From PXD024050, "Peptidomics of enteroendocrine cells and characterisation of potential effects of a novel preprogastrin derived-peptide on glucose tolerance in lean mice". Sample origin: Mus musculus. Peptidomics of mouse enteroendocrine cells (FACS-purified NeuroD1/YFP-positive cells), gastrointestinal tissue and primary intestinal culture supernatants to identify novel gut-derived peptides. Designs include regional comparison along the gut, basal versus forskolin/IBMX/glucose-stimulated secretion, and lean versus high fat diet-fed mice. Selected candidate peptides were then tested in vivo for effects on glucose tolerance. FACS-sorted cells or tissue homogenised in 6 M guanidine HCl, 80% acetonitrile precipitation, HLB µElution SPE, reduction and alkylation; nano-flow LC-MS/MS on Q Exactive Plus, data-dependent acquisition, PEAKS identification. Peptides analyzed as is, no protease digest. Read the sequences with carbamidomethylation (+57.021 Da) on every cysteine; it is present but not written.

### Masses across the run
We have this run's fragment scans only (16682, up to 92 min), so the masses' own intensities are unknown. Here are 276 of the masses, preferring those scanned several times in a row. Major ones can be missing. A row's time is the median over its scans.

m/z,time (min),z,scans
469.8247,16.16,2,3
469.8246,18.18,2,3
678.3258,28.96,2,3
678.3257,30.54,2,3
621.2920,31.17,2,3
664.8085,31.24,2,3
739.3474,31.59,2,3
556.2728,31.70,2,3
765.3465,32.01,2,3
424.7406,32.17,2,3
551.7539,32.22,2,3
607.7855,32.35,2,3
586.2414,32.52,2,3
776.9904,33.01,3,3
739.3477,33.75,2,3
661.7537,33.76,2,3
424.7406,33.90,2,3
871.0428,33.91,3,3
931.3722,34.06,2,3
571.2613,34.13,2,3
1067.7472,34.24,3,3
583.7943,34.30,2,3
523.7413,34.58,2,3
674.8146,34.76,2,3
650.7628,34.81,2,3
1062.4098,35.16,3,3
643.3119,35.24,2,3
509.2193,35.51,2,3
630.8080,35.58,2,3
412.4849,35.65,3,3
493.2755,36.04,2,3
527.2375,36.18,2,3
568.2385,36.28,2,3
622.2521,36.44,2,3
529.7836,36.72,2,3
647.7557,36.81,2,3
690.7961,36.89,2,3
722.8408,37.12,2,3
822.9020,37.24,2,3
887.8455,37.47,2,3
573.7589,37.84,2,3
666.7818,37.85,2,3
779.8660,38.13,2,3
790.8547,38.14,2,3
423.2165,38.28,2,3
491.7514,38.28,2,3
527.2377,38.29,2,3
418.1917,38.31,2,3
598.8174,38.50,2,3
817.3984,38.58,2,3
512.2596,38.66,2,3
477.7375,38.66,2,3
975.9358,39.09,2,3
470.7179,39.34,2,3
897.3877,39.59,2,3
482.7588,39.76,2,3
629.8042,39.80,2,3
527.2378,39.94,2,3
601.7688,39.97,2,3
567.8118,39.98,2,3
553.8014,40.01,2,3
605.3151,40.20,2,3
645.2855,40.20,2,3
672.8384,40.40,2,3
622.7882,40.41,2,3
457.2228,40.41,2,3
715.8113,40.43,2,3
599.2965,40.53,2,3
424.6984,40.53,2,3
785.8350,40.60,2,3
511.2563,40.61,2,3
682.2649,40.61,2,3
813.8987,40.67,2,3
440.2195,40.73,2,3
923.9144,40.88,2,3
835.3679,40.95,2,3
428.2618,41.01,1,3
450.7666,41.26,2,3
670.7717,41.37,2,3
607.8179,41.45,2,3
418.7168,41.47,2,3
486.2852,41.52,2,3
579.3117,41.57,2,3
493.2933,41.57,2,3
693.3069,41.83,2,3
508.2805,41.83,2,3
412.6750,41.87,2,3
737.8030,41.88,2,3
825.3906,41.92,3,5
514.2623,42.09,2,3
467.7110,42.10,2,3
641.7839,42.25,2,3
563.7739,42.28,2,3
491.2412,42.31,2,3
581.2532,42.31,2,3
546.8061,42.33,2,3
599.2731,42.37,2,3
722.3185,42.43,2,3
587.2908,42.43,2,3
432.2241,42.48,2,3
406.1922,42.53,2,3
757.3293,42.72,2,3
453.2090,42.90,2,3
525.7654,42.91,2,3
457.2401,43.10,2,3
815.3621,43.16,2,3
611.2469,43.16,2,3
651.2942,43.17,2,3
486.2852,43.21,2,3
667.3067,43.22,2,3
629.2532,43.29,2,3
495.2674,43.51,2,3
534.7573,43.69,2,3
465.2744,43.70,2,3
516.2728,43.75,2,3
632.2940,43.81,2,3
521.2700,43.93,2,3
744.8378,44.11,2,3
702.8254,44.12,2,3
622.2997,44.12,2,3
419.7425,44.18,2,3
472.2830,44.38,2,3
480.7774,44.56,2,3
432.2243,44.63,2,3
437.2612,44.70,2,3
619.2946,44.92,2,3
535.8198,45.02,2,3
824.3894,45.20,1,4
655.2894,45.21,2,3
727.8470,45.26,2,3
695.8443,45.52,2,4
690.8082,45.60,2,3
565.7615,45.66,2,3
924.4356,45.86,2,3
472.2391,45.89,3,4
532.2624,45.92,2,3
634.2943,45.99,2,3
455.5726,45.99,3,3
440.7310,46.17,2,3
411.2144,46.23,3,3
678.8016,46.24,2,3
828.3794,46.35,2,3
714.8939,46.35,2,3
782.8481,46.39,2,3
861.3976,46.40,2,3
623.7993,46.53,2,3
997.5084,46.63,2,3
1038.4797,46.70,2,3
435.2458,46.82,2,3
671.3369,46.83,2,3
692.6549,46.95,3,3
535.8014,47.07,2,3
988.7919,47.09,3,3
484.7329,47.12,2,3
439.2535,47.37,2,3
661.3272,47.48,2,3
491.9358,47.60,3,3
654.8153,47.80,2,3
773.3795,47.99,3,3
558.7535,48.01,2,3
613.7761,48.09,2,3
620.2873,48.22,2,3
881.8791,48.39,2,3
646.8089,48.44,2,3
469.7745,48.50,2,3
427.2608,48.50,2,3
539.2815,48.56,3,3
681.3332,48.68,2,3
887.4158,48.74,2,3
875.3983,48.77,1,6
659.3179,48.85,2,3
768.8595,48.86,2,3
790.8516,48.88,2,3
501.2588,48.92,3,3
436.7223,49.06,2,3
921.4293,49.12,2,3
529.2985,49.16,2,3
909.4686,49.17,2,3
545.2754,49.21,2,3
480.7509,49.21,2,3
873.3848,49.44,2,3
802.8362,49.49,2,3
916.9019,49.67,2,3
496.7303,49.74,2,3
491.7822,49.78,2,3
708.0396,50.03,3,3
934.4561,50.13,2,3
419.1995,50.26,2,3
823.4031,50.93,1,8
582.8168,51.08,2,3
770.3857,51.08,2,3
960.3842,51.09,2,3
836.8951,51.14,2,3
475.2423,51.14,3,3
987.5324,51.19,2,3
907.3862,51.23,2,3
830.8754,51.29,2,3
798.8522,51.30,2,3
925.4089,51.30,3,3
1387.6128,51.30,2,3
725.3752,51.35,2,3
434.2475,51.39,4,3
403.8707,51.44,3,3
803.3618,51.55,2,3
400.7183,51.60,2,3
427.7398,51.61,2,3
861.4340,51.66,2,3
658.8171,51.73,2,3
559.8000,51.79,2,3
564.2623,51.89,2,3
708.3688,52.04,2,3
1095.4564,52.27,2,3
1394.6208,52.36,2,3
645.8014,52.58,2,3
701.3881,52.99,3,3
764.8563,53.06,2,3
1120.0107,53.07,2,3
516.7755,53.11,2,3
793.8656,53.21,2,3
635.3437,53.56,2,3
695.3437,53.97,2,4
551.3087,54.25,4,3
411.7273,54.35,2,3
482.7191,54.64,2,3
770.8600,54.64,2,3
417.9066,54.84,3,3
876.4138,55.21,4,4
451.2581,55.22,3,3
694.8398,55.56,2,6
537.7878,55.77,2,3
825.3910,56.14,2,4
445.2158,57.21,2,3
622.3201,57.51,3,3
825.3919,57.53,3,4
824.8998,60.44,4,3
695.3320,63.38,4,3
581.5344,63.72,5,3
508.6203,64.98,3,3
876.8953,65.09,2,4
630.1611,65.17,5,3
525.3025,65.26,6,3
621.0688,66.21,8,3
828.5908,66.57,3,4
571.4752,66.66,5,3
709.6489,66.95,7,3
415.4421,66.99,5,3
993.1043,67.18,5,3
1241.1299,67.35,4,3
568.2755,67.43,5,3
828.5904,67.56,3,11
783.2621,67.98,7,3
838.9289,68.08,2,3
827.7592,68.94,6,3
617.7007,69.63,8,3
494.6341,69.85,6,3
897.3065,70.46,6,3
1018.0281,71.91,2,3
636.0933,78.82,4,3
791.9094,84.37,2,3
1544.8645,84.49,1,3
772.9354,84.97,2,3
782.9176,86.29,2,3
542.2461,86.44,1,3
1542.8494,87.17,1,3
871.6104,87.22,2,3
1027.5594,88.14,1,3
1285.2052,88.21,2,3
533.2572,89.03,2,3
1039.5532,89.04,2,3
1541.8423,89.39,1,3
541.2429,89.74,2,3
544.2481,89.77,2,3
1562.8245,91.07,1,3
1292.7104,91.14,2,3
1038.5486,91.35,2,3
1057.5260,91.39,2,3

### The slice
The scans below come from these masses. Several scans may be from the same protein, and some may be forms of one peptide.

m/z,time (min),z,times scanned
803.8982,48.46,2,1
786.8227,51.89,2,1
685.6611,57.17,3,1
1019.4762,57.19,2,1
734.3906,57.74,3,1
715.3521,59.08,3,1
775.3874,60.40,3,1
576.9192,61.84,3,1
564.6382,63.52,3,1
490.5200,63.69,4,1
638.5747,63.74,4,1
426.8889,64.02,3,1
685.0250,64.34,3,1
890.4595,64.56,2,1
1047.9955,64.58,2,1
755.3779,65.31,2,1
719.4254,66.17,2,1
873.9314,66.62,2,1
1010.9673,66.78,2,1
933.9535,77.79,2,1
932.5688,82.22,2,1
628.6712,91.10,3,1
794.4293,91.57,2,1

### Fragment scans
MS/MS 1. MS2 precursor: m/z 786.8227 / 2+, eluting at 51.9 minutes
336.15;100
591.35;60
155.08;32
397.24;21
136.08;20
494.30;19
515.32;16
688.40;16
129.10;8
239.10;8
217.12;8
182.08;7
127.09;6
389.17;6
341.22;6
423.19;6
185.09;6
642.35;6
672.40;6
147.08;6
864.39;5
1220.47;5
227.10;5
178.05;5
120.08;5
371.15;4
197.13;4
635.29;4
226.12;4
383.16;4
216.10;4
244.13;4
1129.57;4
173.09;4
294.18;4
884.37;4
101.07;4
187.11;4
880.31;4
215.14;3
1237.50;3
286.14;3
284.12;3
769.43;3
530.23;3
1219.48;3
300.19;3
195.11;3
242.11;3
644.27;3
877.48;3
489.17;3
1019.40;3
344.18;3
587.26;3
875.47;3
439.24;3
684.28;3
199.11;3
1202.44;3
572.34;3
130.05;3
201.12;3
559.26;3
Peak annotations: -
Rank 1: no confident match

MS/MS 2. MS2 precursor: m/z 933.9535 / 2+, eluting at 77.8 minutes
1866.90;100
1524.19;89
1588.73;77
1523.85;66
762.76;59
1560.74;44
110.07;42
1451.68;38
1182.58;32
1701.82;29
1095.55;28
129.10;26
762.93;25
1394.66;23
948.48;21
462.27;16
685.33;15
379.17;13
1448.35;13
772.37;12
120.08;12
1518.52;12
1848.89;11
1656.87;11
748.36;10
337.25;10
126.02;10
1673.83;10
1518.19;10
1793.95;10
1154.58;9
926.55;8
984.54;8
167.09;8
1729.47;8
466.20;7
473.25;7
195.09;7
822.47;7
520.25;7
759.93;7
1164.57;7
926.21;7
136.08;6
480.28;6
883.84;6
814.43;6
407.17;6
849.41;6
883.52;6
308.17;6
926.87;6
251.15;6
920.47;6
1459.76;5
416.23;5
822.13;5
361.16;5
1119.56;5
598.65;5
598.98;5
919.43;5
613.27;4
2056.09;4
Peak annotations:
ion	m/z
y3	416.23
y4	473.25
y6	685.33
y7	772.37
y8	919.43
y10	1119.56
y13	1459.76
b6	748.36
b7	849.41
b8	948.48
b9	1095.55
b10	1182.58
b12	1394.66
b13	1451.68
b14	1588.73
b15	1701.82
b10-H2O	1164.57
a10	1154.58
a14	1560.74
a15	1673.83
precursor	1866.90
internal GHL	308.17
internal PDGH	407.17
internal PDGHL	520.25
H immonium	110.07
F immonium	120.08
Y immonium	136.08
Rank 1: (+42.01)-SYDRAITVFSPDGHLF - 0.99
Source protein: Proteasome subunit alpha type-7 (Psma7, Q9Z2U0)

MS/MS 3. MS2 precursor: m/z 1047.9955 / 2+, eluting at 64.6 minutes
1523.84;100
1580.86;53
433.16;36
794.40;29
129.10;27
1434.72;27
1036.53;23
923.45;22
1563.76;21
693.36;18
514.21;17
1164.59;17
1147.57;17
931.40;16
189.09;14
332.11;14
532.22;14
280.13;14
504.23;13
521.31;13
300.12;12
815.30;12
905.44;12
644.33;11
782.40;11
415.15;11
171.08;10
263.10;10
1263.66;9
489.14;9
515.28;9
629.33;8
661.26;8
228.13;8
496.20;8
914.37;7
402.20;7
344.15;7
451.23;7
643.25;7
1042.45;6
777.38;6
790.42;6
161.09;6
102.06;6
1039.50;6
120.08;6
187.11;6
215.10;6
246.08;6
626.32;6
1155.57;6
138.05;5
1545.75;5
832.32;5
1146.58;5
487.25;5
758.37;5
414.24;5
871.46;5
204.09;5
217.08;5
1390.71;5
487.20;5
Peak annotations:
ion	m/z
y2	280.13
y4	521.31
y6	693.36
y7	794.40
y8	923.45
y9	1036.53
y10	1164.59
y11	1263.66
y13	1434.72
y14	1563.76
b2	189.09
b4	433.16
b5	532.22
b6	661.26
b9	931.40
y2-NH3	263.10
y7-NH3	777.38
y8-H2O	905.44
y10-H2O	1146.58
y10-NH3	1147.57
y14-H2O	1545.75
b2-H2O	171.08
b3-H2O	300.12
b4-H2O	415.15
b5-H2O	514.21
b6-H2O	643.25
b8-NH3	815.30
b9-NH3	914.37
a2	161.09
a5	504.23
internal DV-CO	187.11
internal DV	215.10
internal SE	217.08
internal VQ	228.13
internal SED	332.11
internal EDV	344.15
internal TGDK	402.20
internal GDKI	414.24
E immonium	102.06
F immonium	120.08
Rank 1: TSEDVEGNVQLETGDKINF - 0.99
Source protein: Cold shock domain-containing protein E1 (Csde1, Q91W50)

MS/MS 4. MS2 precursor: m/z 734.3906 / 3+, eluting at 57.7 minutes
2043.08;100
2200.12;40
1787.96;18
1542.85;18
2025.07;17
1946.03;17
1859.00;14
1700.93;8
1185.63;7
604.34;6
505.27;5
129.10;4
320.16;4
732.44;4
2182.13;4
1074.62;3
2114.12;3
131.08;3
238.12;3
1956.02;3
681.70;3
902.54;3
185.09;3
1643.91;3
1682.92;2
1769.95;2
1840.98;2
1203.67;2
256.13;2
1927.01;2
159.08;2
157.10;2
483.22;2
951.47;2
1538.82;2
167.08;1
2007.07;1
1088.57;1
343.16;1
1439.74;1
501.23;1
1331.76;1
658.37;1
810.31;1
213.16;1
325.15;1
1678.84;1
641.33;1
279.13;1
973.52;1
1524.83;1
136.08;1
Peak annotations:
ion	m/z
y5	505.27
y6	604.34
y7	732.44
y9	902.54
y11	1074.62
y12	1203.67
y13	1331.76
y15	1542.85
y16	1643.91
y17	1700.93
y18	1787.96
y19	1859.00
y20	1946.03
y20++	973.52
y21	2043.08
y21+++	681.70
y22	2114.12
b2	159.08
b3	256.13
b4	343.16
b6	501.23
y17-H2O	1682.92
y18-H2O	1769.95
y19-H2O	1840.98
y21-H2O	2025.07
b3-H2O	238.12
b4-H2O	325.15
b6-H2O	483.22
a2	131.08
internal VG-CO	129.10
internal VG	157.10
internal PS-H2O	167.08
internal PS	185.09
internal PNKETA	641.33
Rank 1: SAPSASGTPNKETAGLKVGVSSR - 0.99
Source protein: Caldesmon 1 (Cald1, E9QA15)

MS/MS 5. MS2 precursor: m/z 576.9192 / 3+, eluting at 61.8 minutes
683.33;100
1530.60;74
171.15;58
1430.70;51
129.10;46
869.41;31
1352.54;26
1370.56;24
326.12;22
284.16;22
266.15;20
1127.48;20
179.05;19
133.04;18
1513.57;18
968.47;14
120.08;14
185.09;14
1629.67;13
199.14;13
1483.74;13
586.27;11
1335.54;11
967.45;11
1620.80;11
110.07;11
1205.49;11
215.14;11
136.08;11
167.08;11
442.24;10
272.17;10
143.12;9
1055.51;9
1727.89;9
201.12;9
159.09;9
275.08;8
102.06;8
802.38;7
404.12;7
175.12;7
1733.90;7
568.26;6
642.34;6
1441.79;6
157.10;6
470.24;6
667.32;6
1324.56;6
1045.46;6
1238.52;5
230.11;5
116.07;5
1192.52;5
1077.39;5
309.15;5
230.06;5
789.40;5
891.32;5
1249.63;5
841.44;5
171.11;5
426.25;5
Peak annotations:
ion	m/z
y1	179.05
y2	326.12
y7	967.45
y8	1127.48
y11	1530.60
y12	1629.67
b2	199.14
y9-H2O	1238.52
y11-NH3	1513.57
a2	171.15
internal CNE	404.12
E immonium	102.06
F immonium	120.08
C(cam) immonium	133.04
W immonium	159.09
Rank 1: VVCNECGNRWKFC - 0.99
Source protein: Transcription elongation factor A protein 1 (Tcea1, P10711) (or a close relative)

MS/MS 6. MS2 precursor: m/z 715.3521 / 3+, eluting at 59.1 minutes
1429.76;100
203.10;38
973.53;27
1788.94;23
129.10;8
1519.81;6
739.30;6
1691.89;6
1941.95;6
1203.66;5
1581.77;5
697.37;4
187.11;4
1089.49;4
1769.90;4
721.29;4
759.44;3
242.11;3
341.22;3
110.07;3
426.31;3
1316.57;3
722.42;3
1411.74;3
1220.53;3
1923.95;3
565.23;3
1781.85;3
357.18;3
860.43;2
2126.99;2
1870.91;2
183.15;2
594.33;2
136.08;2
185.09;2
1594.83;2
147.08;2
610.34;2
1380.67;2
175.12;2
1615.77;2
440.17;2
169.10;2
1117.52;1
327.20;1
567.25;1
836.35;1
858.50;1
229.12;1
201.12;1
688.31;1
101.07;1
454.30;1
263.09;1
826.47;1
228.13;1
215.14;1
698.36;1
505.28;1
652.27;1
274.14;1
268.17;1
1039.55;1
Peak annotations:
ion	m/z
y2	203.10
y3	274.14
b6	565.23
b7	652.27
b8	739.30
b9	836.35
b12	1089.49
b13	1220.53
b17	1615.77
b20	1870.91
b21	1941.95
y2-H2O	185.09
y19-H2O	1769.90
b8-H2O	721.29
b19-H2O	1781.85
b21-H2O	1923.95
a3	242.11
internal PLG	268.17
H immonium	110.07
Rank 1: GDPSHASSPPGVMKPLGPSAAPS - 0.90
Source protein: SEC24 homolog D, COPII coat complex component (Sec24d, Q6NXL1)

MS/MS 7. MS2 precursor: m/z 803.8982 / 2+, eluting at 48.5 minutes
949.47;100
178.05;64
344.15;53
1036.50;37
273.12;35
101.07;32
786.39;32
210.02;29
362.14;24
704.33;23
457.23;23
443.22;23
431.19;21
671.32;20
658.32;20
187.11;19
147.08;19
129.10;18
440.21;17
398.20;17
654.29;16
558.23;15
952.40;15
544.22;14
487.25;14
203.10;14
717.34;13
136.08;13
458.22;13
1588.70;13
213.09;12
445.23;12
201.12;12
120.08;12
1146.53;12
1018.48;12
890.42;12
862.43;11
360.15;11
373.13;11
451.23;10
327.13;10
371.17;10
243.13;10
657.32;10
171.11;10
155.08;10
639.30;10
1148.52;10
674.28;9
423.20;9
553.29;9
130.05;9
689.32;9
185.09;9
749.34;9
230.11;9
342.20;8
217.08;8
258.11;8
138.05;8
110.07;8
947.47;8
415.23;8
Peak annotations:
ion	m/z
y1	147.08
y9	949.47
y10	1036.50
b3	273.12
b4	344.15
b5	443.22
b7	658.32
y1-NH3	130.05
b4-NH3	327.13
a5	415.23
internal GHID	423.20
Q immonium	101.07
H immonium	110.07
Rank 1: SGQAVQSPPSGHIDVQ - 0.90
Source protein: E3 ubiquitin-protein ligase NEDD4 (Nedd4, P46935)

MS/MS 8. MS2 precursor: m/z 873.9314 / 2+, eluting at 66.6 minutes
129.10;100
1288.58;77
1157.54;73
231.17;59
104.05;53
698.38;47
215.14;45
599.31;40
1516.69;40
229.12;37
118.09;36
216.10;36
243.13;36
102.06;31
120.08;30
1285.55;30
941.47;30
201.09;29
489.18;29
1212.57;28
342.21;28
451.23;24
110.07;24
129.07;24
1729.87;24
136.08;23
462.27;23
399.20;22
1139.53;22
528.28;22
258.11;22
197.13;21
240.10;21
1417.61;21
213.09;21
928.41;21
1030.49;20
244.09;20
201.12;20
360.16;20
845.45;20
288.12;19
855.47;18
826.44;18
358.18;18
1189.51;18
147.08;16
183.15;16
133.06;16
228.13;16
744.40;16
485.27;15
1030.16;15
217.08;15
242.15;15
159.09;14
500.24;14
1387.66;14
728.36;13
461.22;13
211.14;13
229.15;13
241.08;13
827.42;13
Peak annotations:
ion	m/z
y1	118.09
y2	231.17
b5	528.28
b6	599.31
b7	698.38
b8	826.44
b9	941.47
b11	1157.54
b12	1288.58
b13	1387.66
b14	1516.69
y3-H2O	342.21
b11-H2O	1139.53
internal ADA	258.11
internal EMV	360.16
E immonium	102.06
M immonium	104.05
Rank 1: VNKADAVQDSEMVELV - 0.99
Source protein: Elongation factor Tu, mitochondrial (Tufm, Q8BFR5)

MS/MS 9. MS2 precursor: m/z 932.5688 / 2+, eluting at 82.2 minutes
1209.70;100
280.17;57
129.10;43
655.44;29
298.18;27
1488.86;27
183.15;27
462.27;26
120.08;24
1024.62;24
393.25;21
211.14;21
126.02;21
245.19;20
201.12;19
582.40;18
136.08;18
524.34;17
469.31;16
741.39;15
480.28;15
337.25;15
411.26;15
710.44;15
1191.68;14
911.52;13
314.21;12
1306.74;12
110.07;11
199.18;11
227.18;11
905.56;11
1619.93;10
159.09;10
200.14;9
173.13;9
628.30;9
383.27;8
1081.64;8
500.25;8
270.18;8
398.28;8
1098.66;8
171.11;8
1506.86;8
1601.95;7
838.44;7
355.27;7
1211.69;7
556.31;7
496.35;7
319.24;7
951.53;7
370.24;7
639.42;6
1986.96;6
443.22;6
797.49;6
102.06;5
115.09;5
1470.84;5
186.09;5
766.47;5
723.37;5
Peak annotations:
ion	m/z
y2	245.19
y6	655.44
b2	200.14
b4	370.24
b5	469.31
b6	582.40
b7	639.42
b9	797.49
b11	911.52
b12	1024.62
b13	1081.64
b14	1209.70
b15	1306.74
b17	1506.86
b18	1619.93
y2-H2O	227.18
y7-NH3	766.47
b14-H2O	1191.68
b17-H2O	1488.86
b18-H2O	1601.95
internal VAV	270.18
internal PLS-H2O	280.17
internal PLS	298.18
internal LSL	314.21
internal VAVL	383.27
internal KVAV	398.28
internal PLSL	411.26
internal PLSLL	524.34
Rank 1: AKVAVLGASGGIGQPLSLLL - 0.99
Source protein: Malate dehydrogenase, mitochondrial (Mdh2, P08249)

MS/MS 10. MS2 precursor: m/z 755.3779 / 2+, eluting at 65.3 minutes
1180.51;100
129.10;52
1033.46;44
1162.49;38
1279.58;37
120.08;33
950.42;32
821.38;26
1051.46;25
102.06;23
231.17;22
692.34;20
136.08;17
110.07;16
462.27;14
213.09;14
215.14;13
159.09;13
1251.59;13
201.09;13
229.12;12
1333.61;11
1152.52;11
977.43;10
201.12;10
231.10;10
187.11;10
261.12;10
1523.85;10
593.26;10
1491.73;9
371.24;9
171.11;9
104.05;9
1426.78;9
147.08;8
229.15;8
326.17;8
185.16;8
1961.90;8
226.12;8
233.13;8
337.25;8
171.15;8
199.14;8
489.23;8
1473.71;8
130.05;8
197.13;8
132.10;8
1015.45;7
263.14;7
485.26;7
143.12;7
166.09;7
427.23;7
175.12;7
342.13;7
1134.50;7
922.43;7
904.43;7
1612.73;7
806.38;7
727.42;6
Peak annotations:
ion	m/z
y1	132.10
y2	231.17
b5	593.26
b6	692.34
b7	821.38
b8	950.42
b9	1051.46
b10	1180.51
b11	1279.58
b9-H2O	1033.46
b10-H2O	1162.49
a8	922.43
a10	1152.52
a11	1251.59
internal VV-CO	171.15
internal VV	199.14
internal EV-CO	201.12
internal ET-H2O	213.09
internal EV	229.12
internal ET	231.10
E immonium	102.06
Y immonium	136.08
Rank 1: SGRYEVEETEVVI - 0.99
Source protein: Caldesmon 1 (Cald1, E9QA15)

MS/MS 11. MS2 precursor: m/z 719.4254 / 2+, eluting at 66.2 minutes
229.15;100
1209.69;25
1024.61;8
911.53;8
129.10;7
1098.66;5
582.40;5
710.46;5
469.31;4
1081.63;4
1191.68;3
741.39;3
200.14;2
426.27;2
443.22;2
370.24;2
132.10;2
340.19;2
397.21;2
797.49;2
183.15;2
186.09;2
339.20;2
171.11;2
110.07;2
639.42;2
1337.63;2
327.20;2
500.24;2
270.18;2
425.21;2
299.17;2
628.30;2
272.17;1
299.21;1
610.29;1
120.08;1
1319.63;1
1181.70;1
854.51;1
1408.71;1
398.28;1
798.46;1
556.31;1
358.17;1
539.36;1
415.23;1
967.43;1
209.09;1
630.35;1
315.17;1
Against scan 9, the neutral mass is about 426.29 Da lighter. The peaks in common include scan 9's b5, b6, b7, b9, b11, b12, b13 and b14. Moved by the same mass: scan 9's y6 to 229.15 (y2 here).
Peak annotations:
ion	m/z
y1	132.10
y2	229.15
b2	200.14
b3	299.21
b4	370.24
b5	469.31
b6	582.40
b7	639.42
b8	710.46
b9	797.49
b10	854.51
b11	911.53
b12	1024.61
b13	1081.63
b14	1209.69
y3-H2O	339.20
y3-NH3	340.19
y4-NH3	397.21
b14-H2O	1191.68
a14	1181.70
internal VA	171.11
internal GQ	186.09
internal VAV	270.18
internal IGQ	299.17
internal SGGI	315.17
internal KVAV	398.28
Rank 1: AKVAVLGASGGIGQPL - 0.99
Source protein: Malate dehydrogenase, mitochondrial (Mdh2, P08249)

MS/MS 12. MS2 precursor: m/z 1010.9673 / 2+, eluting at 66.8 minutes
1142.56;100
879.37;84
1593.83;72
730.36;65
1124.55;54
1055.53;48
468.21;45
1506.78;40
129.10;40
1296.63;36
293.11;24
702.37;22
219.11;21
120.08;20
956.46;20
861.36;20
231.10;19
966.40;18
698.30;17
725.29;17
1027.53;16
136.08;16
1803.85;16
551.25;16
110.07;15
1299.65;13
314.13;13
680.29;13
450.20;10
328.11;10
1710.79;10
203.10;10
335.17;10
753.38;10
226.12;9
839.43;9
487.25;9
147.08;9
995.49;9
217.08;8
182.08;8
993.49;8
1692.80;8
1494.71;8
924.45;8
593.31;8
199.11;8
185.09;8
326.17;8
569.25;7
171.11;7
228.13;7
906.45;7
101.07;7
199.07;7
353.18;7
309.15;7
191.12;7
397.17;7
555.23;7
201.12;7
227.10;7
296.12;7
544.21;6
Peak annotations:
ion	m/z
y1	182.08
y6	725.29
y8	879.37
y9	966.40
b2	219.11
b5	593.31
b6	730.36
b8	956.46
b9	1055.53
b10	1142.56
b12	1296.63
b16	1710.79
y2-H2O	293.11
y8-H2O	861.36
b10-H2O	1124.55
b16-H2O	1692.80
a2	191.12
a6	702.37
a9	1027.53
internal AV	171.11
internal SP	185.09
internal TD-H2O	199.07
internal PT	199.11
internal TE-CO	203.10
internal TD	217.08
internal PE	227.10
internal VQ	228.13
internal TE	231.10
internal PTD-H2O	296.12
internal PTD	314.13
internal PEV	326.17
internal PGPT	353.18
internal PGPTD	468.21
internal PGPTDT	569.25
Q immonium	101.07
H immonium	110.07
F immonium	120.08
Y immonium	136.08
Rank 1: FAVQFHPEVSPGPTDTEY - 0.99
Source protein: Carbamoyl-phosphate synthase [ammonia], mitochondrial (Cps1, Q8C196)

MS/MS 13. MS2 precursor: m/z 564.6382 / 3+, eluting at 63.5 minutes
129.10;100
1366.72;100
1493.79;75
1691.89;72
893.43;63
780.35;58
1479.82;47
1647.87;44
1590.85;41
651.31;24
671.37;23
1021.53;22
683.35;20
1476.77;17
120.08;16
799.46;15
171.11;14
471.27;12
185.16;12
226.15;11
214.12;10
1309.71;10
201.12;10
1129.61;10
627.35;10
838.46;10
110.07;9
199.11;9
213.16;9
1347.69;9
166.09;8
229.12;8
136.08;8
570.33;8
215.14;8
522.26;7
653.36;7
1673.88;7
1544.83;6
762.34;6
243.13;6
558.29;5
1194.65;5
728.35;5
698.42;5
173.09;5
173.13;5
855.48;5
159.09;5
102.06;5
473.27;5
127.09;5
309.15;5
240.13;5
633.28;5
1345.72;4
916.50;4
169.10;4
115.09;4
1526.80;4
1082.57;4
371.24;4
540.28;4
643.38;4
Peak annotations:
ion	m/z
y1	166.09
y4	522.26
y5	651.31
y6	780.35
y7	893.43
y8	1021.53
y12++	683.35
y13	1493.79
y14	1590.85
b2	199.11
b6	558.29
b7	671.37
b8	799.46
b14	1526.80
y6-H2O	762.34
y12-H2O	1347.69
y13-NH3	1476.77
b6-H2O	540.28
b7-H2O	653.36
b12-NH3	1309.71
a2	171.11
a7	643.38
precursor	1691.89
internal SL-CO	173.13
internal SL	201.12
internal IE-CO	215.14
internal PK	226.15
internal IE	243.13
internal PKGSSL	570.33
E immonium	102.06
F immonium	120.08
Rank 1: TPKGSSLKIEERAEF - 0.99
Source protein: Caldesmon 1 (Cald1, E9QA15)

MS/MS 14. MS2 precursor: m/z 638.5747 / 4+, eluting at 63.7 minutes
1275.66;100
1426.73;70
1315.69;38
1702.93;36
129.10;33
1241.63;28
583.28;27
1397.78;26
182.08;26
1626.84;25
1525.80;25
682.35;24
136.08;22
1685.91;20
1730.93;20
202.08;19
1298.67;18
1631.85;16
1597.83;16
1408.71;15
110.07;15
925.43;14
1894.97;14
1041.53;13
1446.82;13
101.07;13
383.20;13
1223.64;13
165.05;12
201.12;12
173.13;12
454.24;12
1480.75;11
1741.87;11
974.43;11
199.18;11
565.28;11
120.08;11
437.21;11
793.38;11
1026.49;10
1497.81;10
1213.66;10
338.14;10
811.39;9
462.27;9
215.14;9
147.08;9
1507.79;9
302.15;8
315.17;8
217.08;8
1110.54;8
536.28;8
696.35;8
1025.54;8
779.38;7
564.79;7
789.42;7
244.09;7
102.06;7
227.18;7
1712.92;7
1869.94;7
Peak annotations:
ion	m/z
y1	147.08
y3	383.20
y4	454.24
y5	583.28
y6	682.35
y8	925.43
y9	1026.49
b8	1041.53
b9++	564.79
b11	1298.67
b12	1426.73
b13	1525.80
b14	1626.84
b15	1741.87
b16	1869.94
y4-NH3	437.21
y5-H2O	565.28
y7-NH3	793.38
y15-H2O++	811.39
b10-H2O	1223.64
b12-H2O	1408.71
b13-H2O	1507.79
a13	1497.81
internal EAH	338.14
Q immonium	101.07
E immonium	102.06
H immonium	110.07
Rank 1: LRQKQEEESLGQVTDQVEAHVQ - 0.99
Source protein: Caldesmon 1 (Cald1, E9QA15)

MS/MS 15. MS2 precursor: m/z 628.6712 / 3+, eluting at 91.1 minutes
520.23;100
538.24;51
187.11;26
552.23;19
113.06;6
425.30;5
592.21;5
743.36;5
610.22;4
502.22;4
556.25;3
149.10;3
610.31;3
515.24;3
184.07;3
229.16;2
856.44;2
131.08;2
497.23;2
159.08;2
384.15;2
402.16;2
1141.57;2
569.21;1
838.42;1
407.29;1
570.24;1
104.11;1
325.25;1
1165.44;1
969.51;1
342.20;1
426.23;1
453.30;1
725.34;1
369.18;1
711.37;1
Peak annotations:
ion	m/z
y2	187.11
b2	159.08
b5	402.16
b6	515.24
b8	743.36
b9	856.44
b10	969.51
b12	1141.57
b5-H2O	384.15
b7-H2O	610.31
b8-H2O	725.34
b9-H2O	838.42
a2	131.08
Rank 1: SAGGELLDLLGDITLTGAPA - 0.90
Source protein: AP-1 complex subunit gamma-1 (Ap1g1, P22892)

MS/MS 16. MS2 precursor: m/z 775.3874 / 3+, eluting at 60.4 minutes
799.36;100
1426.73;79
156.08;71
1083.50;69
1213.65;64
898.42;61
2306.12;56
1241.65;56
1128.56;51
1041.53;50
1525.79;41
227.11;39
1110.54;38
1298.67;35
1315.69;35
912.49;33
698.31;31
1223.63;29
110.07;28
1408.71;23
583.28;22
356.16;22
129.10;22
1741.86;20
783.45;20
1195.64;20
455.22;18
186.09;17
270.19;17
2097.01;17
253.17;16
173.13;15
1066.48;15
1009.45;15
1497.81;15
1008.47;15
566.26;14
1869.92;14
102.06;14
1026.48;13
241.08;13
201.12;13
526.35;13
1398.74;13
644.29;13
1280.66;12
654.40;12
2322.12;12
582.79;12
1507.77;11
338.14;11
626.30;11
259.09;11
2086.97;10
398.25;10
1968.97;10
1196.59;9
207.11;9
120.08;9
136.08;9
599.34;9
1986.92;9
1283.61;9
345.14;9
Against scan 14, the neutral mass is about 227.13 Da lighter. Shared peaks include that scan's b8, b11, b12, b13, b15 and b16. Moved by the same mass: that scan's y3 to 156.08 (y1 here), y4 to 227.11 (y2 here), y5 to 356.16 (y3 here), y6 to 455.22 (y4 here), y8 to 698.31 (y6 here).
Peak annotations:
ion	m/z
y1	156.08
y2	227.11
y3	356.16
y4	455.22
y5	583.28
y6	698.31
y7	799.36
y8	898.42
y9	1026.48
y10	1083.50
y11	1196.59
y12	1283.61
b2	270.19
b3	398.25
b4	526.35
b5	654.40
b6	783.45
b7	912.49
b8	1041.53
b9	1128.56
b10	1241.65
b11	1298.67
b12	1426.73
b13	1525.79
b15	1741.86
b16	1869.92
b17	1968.97
y3-H2O	338.14
y5-NH3	566.26
y9-H2O	1008.47
y9-NH3	1009.45
y10-NH3	1066.48
b2-NH3	253.17
b9-H2O	1110.54
b10-H2O	1223.63
b11-H2O	1280.66
b12-H2O	1408.71
b13-H2O	1507.77
a10	1213.65
a12	1398.74
a13	1497.81
internal SL-CO	173.13
internal GQ	186.09
internal SL	201.12
internal EE-H2O	241.08
internal EE	259.09
internal TDQ	345.14
E immonium	102.06
H immonium	110.07
Rank 1: LRQKQEEESLGQVTDQVEAH - 0.99
Source protein: Caldesmon 1 (Cald1, E9QA15)

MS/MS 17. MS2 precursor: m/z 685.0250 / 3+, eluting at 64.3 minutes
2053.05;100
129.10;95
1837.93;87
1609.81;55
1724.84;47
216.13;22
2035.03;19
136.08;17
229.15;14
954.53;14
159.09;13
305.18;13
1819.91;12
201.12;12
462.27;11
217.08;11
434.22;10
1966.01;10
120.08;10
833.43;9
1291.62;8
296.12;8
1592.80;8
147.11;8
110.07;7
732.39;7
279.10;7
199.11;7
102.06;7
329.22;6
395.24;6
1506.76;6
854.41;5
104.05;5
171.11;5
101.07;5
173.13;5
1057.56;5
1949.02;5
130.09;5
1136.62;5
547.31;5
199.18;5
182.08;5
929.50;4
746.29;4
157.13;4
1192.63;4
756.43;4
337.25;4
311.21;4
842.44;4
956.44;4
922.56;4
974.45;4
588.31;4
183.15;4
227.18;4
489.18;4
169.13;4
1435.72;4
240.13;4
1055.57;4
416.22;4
Peak annotations:
ion	m/z
y1	147.11
y3	305.18
y4	434.22
y5	547.31
y7	732.39
y8	833.43
y14	1609.81
y15	1724.84
y16	1837.93
y17	1966.01
b2	216.13
b3	329.22
b8	929.50
b9	1057.56
b12	1435.72
b13	1506.76
y1-H2O	129.10
y1-NH3	130.09
y4-H2O	416.22
y14-NH3	1592.80
y15-NH3++	854.41
y16-H2O	1819.91
b2-NH3	199.11
b3-H2O	311.21
precursor	2053.05
Q immonium	101.07
E immonium	102.06
Y immonium	136.08
Rank 1: SKIDSRLEQYTNAIEGTK - 0.99
Source protein: Caldesmon 1 (Cald1, E9QA15)

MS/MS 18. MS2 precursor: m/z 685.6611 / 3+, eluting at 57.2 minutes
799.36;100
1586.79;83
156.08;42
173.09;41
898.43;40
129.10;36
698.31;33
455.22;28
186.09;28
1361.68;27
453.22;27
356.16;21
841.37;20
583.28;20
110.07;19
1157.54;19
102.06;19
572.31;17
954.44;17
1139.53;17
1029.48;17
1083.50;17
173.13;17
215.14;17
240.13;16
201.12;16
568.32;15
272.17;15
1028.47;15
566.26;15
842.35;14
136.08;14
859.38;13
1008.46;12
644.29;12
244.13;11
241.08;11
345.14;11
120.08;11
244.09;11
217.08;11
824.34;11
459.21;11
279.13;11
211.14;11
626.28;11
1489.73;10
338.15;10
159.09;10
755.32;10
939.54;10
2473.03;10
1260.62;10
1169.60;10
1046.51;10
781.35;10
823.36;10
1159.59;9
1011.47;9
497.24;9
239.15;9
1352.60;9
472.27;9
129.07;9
Compared with scan 16, this peptide measures about 269.18 Da lighter. Recurring here: that scan's y1, y3, y4, y5, y6, y7, y8 and y10. Shifted by that mass: that scan's b9 to 859.38 (b7 here), b11 to 1029.48 (b9 here), b12 to 1157.54 (b10 here).
Peak annotations:
ion	m/z
y1	156.08
y3	356.16
y4	455.22
y5	583.28
y6	698.31
y7	799.36
y8	898.43
y10	1083.50
b7	859.38
b9	1029.48
b10	1157.54
y3-H2O	338.15
y5-NH3	566.26
y7-H2O	781.35
b2-H2O	239.15
b2-NH3	240.13
b2-H2O++	120.08
b4-NH3	497.24
b5-NH3	626.28
b6-NH3	755.32
b7-H2O	841.37
b7-NH3	842.35
b9-H2O	1011.47
b10-H2O	1139.53
internal SL-CO	173.13
internal GQ	186.09
internal SL	201.12
internal ES	217.08
internal DQ	244.09
internal TDQ	345.14
internal EESL	459.21
E immonium	102.06
H immonium	110.07
Rank 1: QKQEEESLGQVTDQVEAH - 0.99
Source protein: Caldesmon 1 (Cald1, E9QA15)

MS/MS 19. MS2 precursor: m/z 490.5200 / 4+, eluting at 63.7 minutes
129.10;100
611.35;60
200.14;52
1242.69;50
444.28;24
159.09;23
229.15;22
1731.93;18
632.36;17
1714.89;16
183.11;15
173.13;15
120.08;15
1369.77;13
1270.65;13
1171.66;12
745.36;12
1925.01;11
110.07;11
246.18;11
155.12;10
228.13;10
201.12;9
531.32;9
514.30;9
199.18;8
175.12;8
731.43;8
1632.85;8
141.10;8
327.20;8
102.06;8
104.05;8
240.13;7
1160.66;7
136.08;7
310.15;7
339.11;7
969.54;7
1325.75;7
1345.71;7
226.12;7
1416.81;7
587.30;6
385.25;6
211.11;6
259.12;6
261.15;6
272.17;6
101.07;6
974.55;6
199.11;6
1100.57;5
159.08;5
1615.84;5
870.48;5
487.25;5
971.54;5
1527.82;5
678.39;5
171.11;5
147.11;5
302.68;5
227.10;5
Peak annotations:
ion	m/z
y2	246.18
y4	444.28
y5	531.32
y6	632.36
y7	731.43
y9	974.55
y11	1160.66
y13	1416.81
y15	1731.93
b2	228.13
y2-NH3	229.15
y14-H2O	1527.82
y15-NH3	1714.89
b2-NH3	211.11
a2	200.14
internal PTK	327.20
Q immonium	101.07
E immonium	102.06
W immonium	159.09
Rank 1: NLWEKQSVDKVTSPTKV - 0.99
Source protein: Caldesmon 1 (Cald1, E9QA15)

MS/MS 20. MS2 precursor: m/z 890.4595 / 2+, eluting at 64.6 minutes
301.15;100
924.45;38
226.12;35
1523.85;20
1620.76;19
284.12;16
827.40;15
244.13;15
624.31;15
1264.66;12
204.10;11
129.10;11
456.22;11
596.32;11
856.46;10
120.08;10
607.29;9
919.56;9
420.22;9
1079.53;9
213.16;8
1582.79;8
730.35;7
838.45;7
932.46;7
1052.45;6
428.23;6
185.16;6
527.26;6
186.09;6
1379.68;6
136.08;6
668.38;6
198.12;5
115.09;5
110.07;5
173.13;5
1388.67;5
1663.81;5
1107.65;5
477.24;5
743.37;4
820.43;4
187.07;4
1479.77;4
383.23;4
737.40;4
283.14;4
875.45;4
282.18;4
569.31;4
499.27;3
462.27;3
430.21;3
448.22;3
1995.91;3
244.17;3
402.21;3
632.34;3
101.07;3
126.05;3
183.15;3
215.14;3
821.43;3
Peak annotations:
ion	m/z
y2	204.10
y3	301.15
y4	448.22
y7	730.35
y8	827.40
y9	924.45
y14	1379.68
b2	213.16
b9	856.46
b15	1479.77
y2-H2O	186.09
y2-NH3	187.07
y3-H2O	283.14
y3-NH3	284.12
y4-H2O	430.21
b3-H2O	282.18
b4-H2O	383.23
b9-H2O	838.45
a2	185.16
internal PQ-CO	198.12
internal PQ	226.12
internal PPPQ	420.22
internal PPGGF	456.22
internal PPPQG	477.24
internal PPQGF	527.26
internal PPPQGF	624.31
F immonium	120.08
Rank 1: IVSTPPGGFPPPQGFPQG - 0.90
Source protein: DAZ-associated protein 1 (Dazap1, Q9JII5)

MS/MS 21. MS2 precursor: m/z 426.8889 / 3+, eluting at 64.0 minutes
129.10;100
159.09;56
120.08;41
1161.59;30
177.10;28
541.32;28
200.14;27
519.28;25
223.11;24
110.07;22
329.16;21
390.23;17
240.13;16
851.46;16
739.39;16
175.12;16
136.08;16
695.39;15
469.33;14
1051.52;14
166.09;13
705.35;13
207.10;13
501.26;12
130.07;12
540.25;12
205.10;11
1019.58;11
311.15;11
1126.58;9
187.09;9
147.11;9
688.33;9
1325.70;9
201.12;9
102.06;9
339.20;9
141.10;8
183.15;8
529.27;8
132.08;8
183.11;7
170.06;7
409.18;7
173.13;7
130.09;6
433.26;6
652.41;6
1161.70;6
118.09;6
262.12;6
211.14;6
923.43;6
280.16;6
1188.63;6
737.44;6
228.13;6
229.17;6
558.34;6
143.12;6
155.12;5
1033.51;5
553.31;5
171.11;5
Peak annotations:
ion	m/z
y1	118.09
y4	390.23
y5	519.28
y6	705.35
y8	923.43
y9	1051.52
b2	228.13
y5-H2O	501.26
y6-NH3	688.33
y9-H2O	1033.51
b3-NH3	339.20
a2	200.14
E immonium	102.06
W immonium	159.09
Rank 1: NIKSMWEKGSV - 0.99
Source protein: Caldesmon 1 (Cald1, E9QA15)

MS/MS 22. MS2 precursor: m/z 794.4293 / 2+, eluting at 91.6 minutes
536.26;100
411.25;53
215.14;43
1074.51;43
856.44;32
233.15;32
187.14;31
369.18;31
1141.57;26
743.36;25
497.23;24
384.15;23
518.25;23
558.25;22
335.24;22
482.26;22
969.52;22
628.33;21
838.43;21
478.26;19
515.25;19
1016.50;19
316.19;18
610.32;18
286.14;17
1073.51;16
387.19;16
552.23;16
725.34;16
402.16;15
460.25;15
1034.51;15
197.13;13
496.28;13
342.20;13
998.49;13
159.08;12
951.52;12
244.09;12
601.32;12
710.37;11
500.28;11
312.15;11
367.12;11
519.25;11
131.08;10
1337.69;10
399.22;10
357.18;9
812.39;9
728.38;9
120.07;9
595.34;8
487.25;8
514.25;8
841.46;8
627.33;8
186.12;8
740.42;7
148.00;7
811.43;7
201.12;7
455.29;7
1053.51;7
Against scan 15, the neutral mass is about 296.15 Da lighter. The peaks in common include scan 15's b2, b5, b6, b8, b9, b10 and b12.
Peak annotations:
ion	m/z
y1	120.07
y2	233.15
b2	159.08
b5	402.16
b6	515.25
b7	628.33
b8	743.36
b9	856.44
b10	969.52
b12	1141.57
y2-H2O	215.14
y3-H2O	316.19
y6-H2O	601.32
b5-H2O	384.15
b6-H2O	497.23
b7-H2O	610.32
b8-H2O	725.34
b9-H2O	838.43
b10-H2O	951.52
b14-H2O	1337.69
a2	131.08
a6	487.25
internal GGE	244.09
internal LGD	286.14
internal LLD	342.20
internal GGEL	357.18
internal GDIT	387.19
internal DLLG	399.22
internal LLDL	455.29
Rank 1: SAGGELLDLLGDITLT - 0.99
Source protein: AP-1 complex subunit gamma-1 (Ap1g1, P22892)

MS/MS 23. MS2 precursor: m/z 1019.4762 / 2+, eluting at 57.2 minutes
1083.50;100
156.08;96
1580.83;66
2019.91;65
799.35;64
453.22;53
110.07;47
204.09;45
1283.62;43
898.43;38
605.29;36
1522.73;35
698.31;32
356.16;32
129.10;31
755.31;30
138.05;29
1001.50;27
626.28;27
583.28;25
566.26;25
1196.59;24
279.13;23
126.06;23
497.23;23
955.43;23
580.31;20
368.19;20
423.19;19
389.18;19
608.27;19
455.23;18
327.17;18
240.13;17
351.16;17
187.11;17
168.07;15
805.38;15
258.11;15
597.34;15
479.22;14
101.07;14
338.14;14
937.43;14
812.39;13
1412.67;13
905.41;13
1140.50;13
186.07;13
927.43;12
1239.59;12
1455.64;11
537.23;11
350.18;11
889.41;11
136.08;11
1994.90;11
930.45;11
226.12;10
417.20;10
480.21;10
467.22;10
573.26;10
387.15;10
Relative to scan 18, this peptide measures about 17.02 Da lighter. Shared peaks include scan 18's y1, y3, y4, y5, y6, y7, y8 and y10.
Peak annotations:
ion	m/z
y1	156.08
y3	356.16
y4	455.23
y5	583.28
y6	698.31
y7	799.35
y8	898.43
y10	1083.50
y11	1196.59
y12	1283.62
y13	1412.67
b2	240.13
b3	368.19
b4	497.23
b5	626.28
b6	755.31
b8	955.43
b11	1239.59
y3-H2O	338.14
y5-NH3	566.26
b3-H2O	350.18
b3-NH3	351.16
b4-H2O	479.22
b4-NH3	480.21
b5-H2O	608.27
b8-H2O	937.43
a8	927.43
internal QE	258.11
internal QEE	387.15
Q immonium	101.07
H immonium	110.07
Rank 1: (-17.03)-QKQEEESLGQVTDQVEAH - 0.99
Source protein: Caldesmon 1 (Cald1, E9QA15)

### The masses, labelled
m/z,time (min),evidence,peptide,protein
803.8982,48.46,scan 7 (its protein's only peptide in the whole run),SGQAVQSPPSGHIDVQ,Nedd4 (rests on one peptide)
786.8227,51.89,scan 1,no label,-
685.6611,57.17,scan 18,QKQEEESLGQVTDQVEAH,Cald1
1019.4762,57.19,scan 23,(-17.03)-QKQEEESLGQVTDQVEAH,Cald1
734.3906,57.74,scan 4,SAPSASGTPNKETAGLKVGVSSR,Cald1
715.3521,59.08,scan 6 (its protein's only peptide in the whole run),GDPSHASSPPGVMKPLGPSAAPS,Sec24d (rests on one peptide)
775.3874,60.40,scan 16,LRQKQEEESLGQVTDQVEAH,Cald1
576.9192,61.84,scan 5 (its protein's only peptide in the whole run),VVCNECGNRWKFC,Tcea1 (or a close relative) (rests on one peptide)
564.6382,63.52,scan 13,TPKGSSLKIEERAEF,Cald1
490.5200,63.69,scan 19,NLWEKQSVDKVTSPTKV,Cald1
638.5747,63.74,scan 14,LRQKQEEESLGQVTDQVEAHVQ,Cald1
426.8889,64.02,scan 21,NIKSMWEKGSV,Cald1
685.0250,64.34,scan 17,SKIDSRLEQYTNAIEGTK,Cald1
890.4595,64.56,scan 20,IVSTPPGGFPPPQGFPQG,Dazap1
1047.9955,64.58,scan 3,TSEDVEGNVQLETGDKINF,Csde1
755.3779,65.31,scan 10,SGRYEVEETEVVI,Cald1
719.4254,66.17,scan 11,AKVAVLGASGGIGQPL,Mdh2
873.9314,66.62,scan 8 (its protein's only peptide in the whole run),VNKADAVQDSEMVELV,Tufm (rests on one peptide)
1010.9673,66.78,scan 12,FAVQFHPEVSPGPTDTEY,Cps1
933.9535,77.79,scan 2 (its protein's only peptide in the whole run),(+42.01)-SYDRAITVFSPDGHLF,Psma7 (rests on one peptide)
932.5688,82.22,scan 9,AKVAVLGASGGIGQPLSLLL,Mdh2
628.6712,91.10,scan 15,SAGGELLDLLGDITLTGAPA,Ap1g1
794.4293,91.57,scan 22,SAGGELLDLLGDITLT,Ap1g1

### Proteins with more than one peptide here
- Scans 4, 10, 13, 14, 16, 17, 18, 19, 21 and 23: 9 peptides of Caldesmon 1 (Cald1, E9QA15). These scans cover residues 50-71, 157-169, 614-628, 648-665, 686-696, 698-720 and 752-768 of its 768 residues.
- Scans 9 and 11: 2 peptides of Malate dehydrogenase, mitochondrial (Mdh2, P08249). These scans cover residues 25-44 of its 338 residues.
- Scans 15 and 22: 2 peptides of AP-1 complex subunit gamma-1 (Ap1g1, P22892). These scans cover residues 651-670 of its 822 residues.